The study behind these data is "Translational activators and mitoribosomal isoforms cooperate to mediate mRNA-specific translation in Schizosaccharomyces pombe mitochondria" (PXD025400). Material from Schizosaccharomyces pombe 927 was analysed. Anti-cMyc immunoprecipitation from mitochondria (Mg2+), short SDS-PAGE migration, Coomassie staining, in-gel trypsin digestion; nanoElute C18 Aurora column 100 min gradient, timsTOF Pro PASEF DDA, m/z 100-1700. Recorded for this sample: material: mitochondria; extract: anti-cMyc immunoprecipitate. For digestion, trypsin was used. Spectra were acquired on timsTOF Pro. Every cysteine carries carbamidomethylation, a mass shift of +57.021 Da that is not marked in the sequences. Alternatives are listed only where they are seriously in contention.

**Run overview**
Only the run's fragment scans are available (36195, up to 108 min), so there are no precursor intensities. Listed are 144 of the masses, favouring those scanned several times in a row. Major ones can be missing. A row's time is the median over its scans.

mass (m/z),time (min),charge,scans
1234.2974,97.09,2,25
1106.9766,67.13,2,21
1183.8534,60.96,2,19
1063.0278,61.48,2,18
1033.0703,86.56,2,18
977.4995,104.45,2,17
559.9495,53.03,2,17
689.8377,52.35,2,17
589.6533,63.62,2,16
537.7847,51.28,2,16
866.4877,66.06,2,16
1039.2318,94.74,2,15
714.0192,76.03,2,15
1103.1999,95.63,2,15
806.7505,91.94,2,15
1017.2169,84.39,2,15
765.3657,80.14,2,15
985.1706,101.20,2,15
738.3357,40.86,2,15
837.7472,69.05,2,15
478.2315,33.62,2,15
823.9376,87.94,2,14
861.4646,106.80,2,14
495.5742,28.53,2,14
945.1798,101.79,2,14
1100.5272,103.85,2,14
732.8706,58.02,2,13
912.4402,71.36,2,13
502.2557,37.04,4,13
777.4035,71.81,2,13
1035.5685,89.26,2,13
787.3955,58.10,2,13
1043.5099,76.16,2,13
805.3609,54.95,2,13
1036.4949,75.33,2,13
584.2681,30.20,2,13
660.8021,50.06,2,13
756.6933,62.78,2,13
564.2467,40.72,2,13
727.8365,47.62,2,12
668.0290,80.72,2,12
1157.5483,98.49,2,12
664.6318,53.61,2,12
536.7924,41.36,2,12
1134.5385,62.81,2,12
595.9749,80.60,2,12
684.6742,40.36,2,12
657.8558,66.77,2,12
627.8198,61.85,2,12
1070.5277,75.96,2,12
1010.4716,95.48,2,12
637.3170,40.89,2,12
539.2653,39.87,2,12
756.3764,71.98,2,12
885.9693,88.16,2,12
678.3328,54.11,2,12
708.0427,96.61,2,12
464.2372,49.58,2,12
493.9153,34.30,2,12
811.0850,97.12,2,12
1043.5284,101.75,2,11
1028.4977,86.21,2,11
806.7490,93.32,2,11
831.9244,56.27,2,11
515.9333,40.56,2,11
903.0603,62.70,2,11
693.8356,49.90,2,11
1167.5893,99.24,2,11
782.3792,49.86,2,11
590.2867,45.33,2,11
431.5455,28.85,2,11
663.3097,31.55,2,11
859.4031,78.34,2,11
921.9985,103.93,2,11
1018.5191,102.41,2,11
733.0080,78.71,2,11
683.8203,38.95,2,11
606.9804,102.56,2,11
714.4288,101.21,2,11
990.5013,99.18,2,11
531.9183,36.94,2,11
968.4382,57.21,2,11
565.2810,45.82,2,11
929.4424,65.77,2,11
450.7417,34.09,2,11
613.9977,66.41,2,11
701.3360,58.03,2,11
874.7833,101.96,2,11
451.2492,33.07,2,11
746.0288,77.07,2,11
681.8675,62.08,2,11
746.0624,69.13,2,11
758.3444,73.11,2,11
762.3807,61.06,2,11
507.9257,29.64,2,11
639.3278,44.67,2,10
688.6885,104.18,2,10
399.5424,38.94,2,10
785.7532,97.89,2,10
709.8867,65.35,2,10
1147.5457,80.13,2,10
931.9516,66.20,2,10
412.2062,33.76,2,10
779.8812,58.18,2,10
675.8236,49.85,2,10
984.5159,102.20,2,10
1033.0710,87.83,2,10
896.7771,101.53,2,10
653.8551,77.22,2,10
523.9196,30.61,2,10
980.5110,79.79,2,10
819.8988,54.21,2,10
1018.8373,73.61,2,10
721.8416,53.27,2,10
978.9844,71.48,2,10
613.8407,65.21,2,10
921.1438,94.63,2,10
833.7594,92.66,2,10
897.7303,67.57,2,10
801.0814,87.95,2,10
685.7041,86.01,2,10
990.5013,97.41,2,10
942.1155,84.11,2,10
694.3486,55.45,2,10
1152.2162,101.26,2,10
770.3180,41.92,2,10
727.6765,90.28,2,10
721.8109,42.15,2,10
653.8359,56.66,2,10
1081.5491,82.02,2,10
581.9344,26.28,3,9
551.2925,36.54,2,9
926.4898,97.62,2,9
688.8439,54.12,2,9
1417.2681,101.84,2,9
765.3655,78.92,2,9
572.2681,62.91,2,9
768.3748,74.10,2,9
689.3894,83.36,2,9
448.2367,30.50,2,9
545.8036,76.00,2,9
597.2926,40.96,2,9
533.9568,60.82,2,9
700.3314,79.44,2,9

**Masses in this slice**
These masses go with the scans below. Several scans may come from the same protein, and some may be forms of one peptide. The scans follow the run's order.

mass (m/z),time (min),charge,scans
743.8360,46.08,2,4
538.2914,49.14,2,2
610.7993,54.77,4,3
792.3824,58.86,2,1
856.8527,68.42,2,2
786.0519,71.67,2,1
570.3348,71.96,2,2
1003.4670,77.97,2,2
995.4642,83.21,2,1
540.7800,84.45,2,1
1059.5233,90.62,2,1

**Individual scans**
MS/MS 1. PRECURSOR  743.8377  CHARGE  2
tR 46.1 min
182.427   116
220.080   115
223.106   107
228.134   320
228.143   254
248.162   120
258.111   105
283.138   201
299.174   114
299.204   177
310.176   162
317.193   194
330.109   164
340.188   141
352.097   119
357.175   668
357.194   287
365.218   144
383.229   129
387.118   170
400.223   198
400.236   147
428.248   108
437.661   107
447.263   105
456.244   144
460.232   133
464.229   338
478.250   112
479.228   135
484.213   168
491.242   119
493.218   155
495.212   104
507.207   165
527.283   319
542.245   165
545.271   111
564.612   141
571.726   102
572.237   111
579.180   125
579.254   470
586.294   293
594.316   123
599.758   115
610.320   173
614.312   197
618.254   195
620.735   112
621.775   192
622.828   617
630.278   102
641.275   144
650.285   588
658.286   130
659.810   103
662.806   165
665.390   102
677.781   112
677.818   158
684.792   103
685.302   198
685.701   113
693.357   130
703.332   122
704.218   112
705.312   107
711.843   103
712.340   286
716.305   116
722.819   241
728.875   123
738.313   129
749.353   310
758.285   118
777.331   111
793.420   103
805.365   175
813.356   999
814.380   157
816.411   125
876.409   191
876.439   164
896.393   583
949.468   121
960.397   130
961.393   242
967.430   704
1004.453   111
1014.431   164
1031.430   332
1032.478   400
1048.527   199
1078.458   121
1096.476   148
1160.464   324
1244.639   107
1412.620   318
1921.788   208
Peptide call: VGAVEAM[Oxidation]YADM[Oxidation]AAR (secure)
Source protein: Large ribosomal subunit protein eL20A (rpl2001, P0CT68)
Annotated peaks:
317.193 y3
464.229 y4
579.254 y5
650.285 y6
813.356 y7
960.397 y8
1031.430 y9
1160.464 y10
630.278 y11^2+
228.134 b3
456.244 b5
527.283 b6
586.294 y6-CH4SO
749.353 y7-CH4SO
896.393 y8-CH4SO
967.430 y9-CH4SO
507.207 y9-H2O^2+
1096.476 y10-CH4SO
571.726 y10-H2O^2+
685.302 y13-H2O^2+
610.320 b7-CH4SO
428.248 a5
711.843 prec-CH4SO^2+
357.175 internal GAVE

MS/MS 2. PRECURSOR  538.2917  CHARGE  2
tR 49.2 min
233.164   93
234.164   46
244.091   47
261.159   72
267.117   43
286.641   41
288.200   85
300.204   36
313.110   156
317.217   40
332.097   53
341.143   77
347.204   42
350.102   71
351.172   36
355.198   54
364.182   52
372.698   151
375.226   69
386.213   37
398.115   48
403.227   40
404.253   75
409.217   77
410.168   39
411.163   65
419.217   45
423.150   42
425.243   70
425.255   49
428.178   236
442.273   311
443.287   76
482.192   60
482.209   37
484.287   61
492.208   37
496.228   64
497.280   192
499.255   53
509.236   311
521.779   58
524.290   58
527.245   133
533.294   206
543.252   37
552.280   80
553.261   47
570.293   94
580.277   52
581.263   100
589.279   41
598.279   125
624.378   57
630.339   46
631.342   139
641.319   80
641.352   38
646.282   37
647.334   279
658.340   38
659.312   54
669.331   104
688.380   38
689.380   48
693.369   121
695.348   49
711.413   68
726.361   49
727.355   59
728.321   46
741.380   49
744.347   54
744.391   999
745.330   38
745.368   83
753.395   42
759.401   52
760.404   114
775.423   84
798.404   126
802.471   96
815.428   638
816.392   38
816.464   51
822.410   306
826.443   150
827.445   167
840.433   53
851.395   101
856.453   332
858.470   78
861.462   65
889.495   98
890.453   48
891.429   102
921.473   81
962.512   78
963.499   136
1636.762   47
Peptide call: LFAPNESVAK (secure)
Source protein: Large ribosomal subunit protein eL20A (rpl2001, P0CT68)
Annotated peaks:
317.217 y3
404.253 y4
533.294 y5
647.334 y6
744.391 y7
372.698 y7^2+
815.428 y8
962.512 y9
261.159 b2
727.355 y7-NH3
364.182 y7-NH3^2+
798.404 y8-NH3
840.433 b8-H2O
233.164 a2
341.143 internal PNE
428.178 internal PNES
527.245 internal PNESV

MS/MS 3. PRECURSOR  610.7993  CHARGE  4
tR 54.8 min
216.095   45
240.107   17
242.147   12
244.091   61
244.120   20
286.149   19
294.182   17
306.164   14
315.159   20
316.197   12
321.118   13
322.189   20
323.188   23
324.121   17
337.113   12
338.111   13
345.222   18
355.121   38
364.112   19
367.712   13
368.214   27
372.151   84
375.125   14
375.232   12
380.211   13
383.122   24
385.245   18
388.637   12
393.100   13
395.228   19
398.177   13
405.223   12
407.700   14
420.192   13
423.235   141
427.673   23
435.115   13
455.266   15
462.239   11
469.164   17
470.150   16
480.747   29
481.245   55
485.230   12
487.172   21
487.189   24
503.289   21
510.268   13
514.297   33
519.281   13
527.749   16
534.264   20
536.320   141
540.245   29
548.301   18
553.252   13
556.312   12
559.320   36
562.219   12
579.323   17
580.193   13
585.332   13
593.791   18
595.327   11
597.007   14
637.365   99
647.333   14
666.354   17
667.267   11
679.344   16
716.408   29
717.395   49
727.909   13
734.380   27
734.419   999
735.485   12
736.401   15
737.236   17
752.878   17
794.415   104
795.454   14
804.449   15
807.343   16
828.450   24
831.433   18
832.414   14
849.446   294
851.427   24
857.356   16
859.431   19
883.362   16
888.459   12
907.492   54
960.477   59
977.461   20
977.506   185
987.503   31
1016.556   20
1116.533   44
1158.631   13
Peptide call: unassigned

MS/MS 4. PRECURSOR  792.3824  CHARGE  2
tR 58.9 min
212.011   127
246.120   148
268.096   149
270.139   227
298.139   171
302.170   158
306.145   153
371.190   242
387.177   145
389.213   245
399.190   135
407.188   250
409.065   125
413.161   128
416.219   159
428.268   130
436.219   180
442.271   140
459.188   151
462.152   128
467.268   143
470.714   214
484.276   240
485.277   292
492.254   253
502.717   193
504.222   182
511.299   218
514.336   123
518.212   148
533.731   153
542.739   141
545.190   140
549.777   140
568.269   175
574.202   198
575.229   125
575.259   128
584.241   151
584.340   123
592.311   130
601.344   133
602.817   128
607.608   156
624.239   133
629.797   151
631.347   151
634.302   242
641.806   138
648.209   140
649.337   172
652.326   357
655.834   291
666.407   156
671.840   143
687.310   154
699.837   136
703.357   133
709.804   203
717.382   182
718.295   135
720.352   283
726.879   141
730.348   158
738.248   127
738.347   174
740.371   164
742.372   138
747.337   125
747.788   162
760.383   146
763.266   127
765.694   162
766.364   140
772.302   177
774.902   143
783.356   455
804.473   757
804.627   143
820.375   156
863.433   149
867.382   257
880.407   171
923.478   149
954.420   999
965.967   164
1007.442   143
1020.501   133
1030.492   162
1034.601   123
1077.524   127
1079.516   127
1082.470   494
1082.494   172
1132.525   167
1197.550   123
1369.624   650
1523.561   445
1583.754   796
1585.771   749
Peptide call: TISSLQSM[Oxidation]LDESTR (probable)
Source protein: Pyrroline-5-carboxylate reductase (pro3, Q9P7Y7)
Annotated peaks:
720.352 y6
867.382 y7
954.420 y8
1082.470 y9
641.806 y11^2+
1369.624 y12
302.170 b3
717.382 b7
371.190 b4-H2O
484.276 b5-H2O
760.383 prec-CH4SO^2+
1583.754 prec

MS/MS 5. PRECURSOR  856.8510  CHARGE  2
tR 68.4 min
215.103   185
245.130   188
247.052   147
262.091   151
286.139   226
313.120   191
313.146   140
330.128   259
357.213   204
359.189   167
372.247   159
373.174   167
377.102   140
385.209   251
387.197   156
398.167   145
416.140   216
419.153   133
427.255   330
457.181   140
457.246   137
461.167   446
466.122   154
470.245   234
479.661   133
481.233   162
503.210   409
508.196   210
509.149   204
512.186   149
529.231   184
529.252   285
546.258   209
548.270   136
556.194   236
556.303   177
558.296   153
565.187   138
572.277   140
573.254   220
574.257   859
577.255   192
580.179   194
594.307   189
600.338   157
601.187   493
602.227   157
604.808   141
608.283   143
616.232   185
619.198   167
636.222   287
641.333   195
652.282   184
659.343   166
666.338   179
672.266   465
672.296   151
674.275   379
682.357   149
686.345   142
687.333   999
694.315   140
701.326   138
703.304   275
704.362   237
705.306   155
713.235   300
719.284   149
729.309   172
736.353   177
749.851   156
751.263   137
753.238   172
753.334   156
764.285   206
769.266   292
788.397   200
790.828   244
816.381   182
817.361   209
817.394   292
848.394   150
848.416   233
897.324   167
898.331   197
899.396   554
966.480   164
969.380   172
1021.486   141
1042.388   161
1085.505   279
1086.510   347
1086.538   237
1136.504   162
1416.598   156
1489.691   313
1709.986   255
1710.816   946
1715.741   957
Peptide call: LMEEALEQGDADNYD (secure)
Source protein: dTTP/UTP pyrophosphatase (SPAC3G6.03c, O14141)
Annotated peaks:
769.266 y7
897.324 y8
245.130 b2
503.210 b4
574.257 b5
687.333 b6
816.381 b7
1416.598 b13
509.149 y4-NH3
580.179 y5-NH3
751.263 y7-H2O
546.258 a5
659.343 a6

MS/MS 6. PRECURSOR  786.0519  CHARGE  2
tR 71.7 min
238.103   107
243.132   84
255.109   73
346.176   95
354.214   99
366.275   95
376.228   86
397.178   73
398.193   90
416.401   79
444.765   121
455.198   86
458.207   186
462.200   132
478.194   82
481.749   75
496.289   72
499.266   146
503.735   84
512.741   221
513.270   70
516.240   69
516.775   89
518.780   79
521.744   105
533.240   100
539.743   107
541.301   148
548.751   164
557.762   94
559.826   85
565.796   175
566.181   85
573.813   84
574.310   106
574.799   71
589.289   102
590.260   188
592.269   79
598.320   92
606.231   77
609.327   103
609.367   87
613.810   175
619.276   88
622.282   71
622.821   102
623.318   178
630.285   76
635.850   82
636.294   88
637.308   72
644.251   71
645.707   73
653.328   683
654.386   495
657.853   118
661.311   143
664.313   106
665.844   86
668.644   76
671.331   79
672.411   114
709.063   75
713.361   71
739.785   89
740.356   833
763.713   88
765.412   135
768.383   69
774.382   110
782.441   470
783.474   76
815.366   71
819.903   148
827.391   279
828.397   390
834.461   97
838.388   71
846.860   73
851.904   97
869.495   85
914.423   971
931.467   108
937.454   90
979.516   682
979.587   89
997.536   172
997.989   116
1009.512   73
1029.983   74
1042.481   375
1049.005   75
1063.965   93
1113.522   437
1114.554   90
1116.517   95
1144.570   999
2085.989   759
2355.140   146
Peptide call: unassigned

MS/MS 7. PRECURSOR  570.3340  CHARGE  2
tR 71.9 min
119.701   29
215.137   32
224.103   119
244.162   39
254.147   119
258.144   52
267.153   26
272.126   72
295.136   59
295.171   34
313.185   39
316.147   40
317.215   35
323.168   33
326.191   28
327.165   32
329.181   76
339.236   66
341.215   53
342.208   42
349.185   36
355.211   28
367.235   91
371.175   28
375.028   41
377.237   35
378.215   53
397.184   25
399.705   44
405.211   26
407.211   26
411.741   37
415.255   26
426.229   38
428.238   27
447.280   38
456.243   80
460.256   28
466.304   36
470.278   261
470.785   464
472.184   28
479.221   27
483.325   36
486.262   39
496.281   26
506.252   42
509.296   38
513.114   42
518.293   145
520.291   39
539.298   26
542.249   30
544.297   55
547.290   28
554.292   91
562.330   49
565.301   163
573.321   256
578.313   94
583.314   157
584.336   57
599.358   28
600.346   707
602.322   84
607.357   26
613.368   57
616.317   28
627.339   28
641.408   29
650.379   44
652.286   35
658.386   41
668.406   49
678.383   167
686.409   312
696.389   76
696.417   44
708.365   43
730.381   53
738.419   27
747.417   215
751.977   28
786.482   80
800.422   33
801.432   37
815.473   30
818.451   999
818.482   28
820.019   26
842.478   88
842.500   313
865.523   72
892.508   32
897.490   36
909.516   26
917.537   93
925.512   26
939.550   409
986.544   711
Peptide call: SIPGVIESLPK (secure)
Source protein: NADP-dependent 3-hydroxy acid dehydrogenase (SPAC521.03, Q9P7B4)
Annotated peaks:
244.162 y2
573.321 y5
686.409 y6
842.500 y8
939.550 y9
470.278 y9^2+
696.389 b7
339.236 y3-H2O
668.406 y6-H2O
678.383 b7-H2O
254.147 internal PGV
367.235 internal IPGV

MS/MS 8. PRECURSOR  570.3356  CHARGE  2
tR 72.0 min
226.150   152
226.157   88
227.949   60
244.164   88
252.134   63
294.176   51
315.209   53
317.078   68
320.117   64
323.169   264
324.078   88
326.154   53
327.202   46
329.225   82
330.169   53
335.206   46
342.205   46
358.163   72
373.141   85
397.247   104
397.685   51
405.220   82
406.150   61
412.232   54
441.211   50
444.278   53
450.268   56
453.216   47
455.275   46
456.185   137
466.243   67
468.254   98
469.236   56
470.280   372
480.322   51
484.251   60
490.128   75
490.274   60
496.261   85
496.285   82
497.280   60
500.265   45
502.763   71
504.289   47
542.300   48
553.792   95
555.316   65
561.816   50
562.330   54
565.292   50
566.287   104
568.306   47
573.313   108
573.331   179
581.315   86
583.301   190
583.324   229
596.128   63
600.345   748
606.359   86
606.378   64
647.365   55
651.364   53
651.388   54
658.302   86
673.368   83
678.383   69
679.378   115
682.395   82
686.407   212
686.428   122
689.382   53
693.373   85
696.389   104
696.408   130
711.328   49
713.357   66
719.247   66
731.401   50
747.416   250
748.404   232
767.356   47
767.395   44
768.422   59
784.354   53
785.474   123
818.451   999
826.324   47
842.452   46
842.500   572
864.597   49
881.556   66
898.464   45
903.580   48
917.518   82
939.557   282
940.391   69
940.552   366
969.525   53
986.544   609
The same precursor as scan 7 and at about the same time. Recurring here: scan 7's b7, y2, y5, y6, y8, y9 and y9^2+.
Peptide call: SIPGVIESLPK (secure)
Source protein: NADP-dependent 3-hydroxy acid dehydrogenase (SPAC521.03, Q9P7B4)
Annotated peaks:
244.164 y2
444.278 y4
573.331 y5
686.407 y6
785.474 y7
842.500 y8
939.557 y9
470.280 y9^2+
696.389 b7
226.157 y2-H2O
555.316 y5-H2O
678.383 b7-H2O
561.816 prec-NH3^2+

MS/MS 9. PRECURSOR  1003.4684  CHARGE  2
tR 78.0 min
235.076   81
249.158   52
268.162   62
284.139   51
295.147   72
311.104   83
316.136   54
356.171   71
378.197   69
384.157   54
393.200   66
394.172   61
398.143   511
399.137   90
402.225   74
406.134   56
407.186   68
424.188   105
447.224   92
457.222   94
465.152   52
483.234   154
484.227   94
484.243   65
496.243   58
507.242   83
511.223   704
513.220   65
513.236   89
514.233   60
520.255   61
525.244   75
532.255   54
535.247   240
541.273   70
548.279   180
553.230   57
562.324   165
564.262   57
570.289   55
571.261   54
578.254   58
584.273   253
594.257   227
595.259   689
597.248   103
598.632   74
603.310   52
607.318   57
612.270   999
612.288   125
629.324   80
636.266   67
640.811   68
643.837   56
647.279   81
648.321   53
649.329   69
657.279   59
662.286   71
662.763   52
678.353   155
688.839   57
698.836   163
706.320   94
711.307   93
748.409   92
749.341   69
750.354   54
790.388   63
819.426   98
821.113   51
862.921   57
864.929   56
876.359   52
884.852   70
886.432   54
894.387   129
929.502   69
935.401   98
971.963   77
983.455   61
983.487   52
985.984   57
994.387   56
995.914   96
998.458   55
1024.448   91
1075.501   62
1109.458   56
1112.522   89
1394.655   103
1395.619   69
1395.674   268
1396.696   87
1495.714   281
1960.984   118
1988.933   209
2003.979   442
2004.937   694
Peptide call: SM[Oxidation]YITPWEYAADTSVQK (probable)
Source protein: dTTP/UTP pyrophosphatase (SPAC3G6.03c, O14141)
Annotated peaks:
562.324 y5
819.426 y8
1394.655 y12
1495.714 y13
886.432 y15^2+
235.076 b2
398.143 b3
511.223 b4
612.270 b5
1024.448 b8
483.234 y9-NH3^2+
688.839 y12-H2O^2+
447.224 b4-CH4SO
594.257 b5-H2O
584.273 a5
424.188 internal M[Oxidation]YI
514.233 internal TPWE

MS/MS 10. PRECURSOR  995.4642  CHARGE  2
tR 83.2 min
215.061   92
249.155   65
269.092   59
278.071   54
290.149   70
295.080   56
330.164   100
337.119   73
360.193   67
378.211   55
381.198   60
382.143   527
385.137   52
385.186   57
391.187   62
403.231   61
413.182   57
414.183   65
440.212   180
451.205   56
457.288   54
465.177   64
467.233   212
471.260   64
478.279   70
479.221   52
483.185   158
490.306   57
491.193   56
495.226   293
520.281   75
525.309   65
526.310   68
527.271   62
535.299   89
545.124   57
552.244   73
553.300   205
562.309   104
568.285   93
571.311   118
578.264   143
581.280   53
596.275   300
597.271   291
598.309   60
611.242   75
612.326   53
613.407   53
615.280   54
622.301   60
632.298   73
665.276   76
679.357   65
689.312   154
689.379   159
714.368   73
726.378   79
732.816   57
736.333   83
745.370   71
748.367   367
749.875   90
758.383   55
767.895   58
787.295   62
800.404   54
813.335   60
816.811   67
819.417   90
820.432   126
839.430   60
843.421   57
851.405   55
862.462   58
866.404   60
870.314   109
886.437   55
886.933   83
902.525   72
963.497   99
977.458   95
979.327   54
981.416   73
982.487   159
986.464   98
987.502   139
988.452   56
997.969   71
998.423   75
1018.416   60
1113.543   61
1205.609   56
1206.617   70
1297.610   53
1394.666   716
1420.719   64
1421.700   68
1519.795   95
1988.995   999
Compared with scan 9, the neutral mass is about 16.01 Da lighter. Recurring here: that scan's y8, y12 and y15^2+. Shifted by that mass: scan 9's b3 to 382.143, b4 to 495.226, b5 to 596.275.
Peptide call: SMYITPWEYAADTSVQK (secure)
Source protein: dTTP/UTP pyrophosphatase (SPAC3G6.03c, O14141)
Annotated peaks:
562.309 y5
819.417 y8
982.487 y9
1297.610 y11
1394.666 y12
748.367 y13^2+
886.437 y15^2+
382.143 b3
495.226 b4
596.275 b5
689.312 y12-NH3^2+
578.264 b5-H2O
467.233 a4
568.285 a5
986.464 prec-H2O^2+
385.186 internal TPW
413.182 internal PWE
886.933 y15^2+ 13C

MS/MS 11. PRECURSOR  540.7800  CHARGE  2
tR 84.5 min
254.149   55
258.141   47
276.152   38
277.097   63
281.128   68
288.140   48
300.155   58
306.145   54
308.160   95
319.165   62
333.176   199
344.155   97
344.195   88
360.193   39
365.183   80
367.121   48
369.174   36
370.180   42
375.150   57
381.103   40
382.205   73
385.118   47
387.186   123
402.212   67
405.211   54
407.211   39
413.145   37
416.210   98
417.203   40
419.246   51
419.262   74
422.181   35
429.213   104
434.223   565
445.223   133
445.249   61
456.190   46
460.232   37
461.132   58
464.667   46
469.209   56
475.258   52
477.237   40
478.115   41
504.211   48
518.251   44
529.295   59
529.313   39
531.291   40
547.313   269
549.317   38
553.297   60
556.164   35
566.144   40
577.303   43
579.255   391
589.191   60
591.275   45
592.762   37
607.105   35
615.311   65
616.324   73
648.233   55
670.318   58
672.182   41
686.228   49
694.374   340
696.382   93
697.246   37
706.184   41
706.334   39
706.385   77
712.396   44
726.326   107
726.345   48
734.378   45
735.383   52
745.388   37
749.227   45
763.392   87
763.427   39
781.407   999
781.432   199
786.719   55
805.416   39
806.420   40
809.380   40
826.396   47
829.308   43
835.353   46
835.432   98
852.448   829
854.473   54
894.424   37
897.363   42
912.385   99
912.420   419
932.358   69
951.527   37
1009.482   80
Peptide call: [Acetyl]-SVASFLTGEK (secure)
Source protein: Serine/threonine-protein kinase ppk29 (ppk29, Q9USS2)
Annotated peaks:
276.152 y2
333.176 y3
434.223 y4
547.313 y5
694.374 y6
781.407 y7
852.448 y8
300.155 b3
387.186 b4
805.416 b8
258.141 y2-H2O
416.210 y4-H2O
529.295 y5-H2O
763.392 y7-H2O
382.205 y7-H2O^2+
369.174 b4-H2O
306.145 internal ASF
405.211 internal VASF
806.420 b8 13C

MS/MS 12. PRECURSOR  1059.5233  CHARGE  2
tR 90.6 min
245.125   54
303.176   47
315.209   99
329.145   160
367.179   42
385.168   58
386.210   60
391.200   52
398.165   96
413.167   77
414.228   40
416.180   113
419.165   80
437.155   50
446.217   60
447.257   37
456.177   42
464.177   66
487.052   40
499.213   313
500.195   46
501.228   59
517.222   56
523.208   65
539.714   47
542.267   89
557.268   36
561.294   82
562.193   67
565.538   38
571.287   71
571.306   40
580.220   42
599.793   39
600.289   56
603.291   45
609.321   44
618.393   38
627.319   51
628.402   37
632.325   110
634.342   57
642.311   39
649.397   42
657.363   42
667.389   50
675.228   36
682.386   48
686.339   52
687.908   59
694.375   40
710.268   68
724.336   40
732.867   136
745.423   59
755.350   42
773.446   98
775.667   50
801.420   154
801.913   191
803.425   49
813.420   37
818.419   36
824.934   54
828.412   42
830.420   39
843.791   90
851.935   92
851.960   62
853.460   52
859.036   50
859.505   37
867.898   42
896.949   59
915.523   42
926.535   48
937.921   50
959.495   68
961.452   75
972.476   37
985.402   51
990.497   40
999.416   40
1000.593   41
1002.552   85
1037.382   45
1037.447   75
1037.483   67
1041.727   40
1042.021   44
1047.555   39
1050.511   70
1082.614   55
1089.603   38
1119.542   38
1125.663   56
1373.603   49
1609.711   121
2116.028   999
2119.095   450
Peptide call: NDVSTPAGCTISGLLALEDGK (probable)
Source protein: Pyrroline-5-carboxylate reductase (pro3, Q9P7Y7)
Annotated peaks:
561.294 y5
632.325 y6
745.423 y7
915.523 y9
1002.552 y10
801.420 y16^2+
851.935 y17^2+
329.145 b3
416.180 b4
517.222 b5
398.165 b4-H2O
499.213 b5-H2O
500.195 b5-NH3
724.336 b8-H2O
985.402 b10-H2O
1050.511 prec-H2O^2+
600.289 internal PAGCTI

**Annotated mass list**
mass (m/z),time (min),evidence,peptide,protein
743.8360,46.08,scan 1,VGAVEAM[Oxidation]YADM[Oxidation]AAR,rpl2001
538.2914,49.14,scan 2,LFAPNESVAK,rpl2001
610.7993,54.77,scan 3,not assigned,-
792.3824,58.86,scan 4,TISSLQSM[Oxidation]LDESTR,pro3
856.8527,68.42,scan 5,LMEEALEQGDADNYD,SPAC3G6.03c
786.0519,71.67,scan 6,not assigned,-
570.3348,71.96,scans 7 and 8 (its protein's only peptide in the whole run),SIPGVIESLPK,SPAC521.03 (rests on one peptide)
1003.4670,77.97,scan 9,SM[Oxidation]YITPWEYAADTSVQK,SPAC3G6.03c
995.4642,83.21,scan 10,SMYITPWEYAADTSVQK,SPAC3G6.03c
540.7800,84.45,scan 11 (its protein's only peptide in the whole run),[Acetyl]-SVASFLTGEK,ppk29 (rests on one peptide)
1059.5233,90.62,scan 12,NDVSTPAGCTISGLLALEDGK,pro3

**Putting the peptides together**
- Scans 1 and 2: 2 peptides of Large ribosomal subunit protein eL20A (rpl2001, P0CT68). These scans cover residues 28-37 and 99-112 of its 176 residues.
- Scans 4 and 12: 2 peptides of Pyrroline-5-carboxylate reductase (pro3, Q9P7Y7). These scans cover residues 116-129 and 241-261 of its 282 residues.
- Scans 5, 9 and 10: 2 peptides of dTTP/UTP pyrophosphatase (SPAC3G6.03c, O14141). These scans cover residues 67-83 and 227-241 of its 241 residues.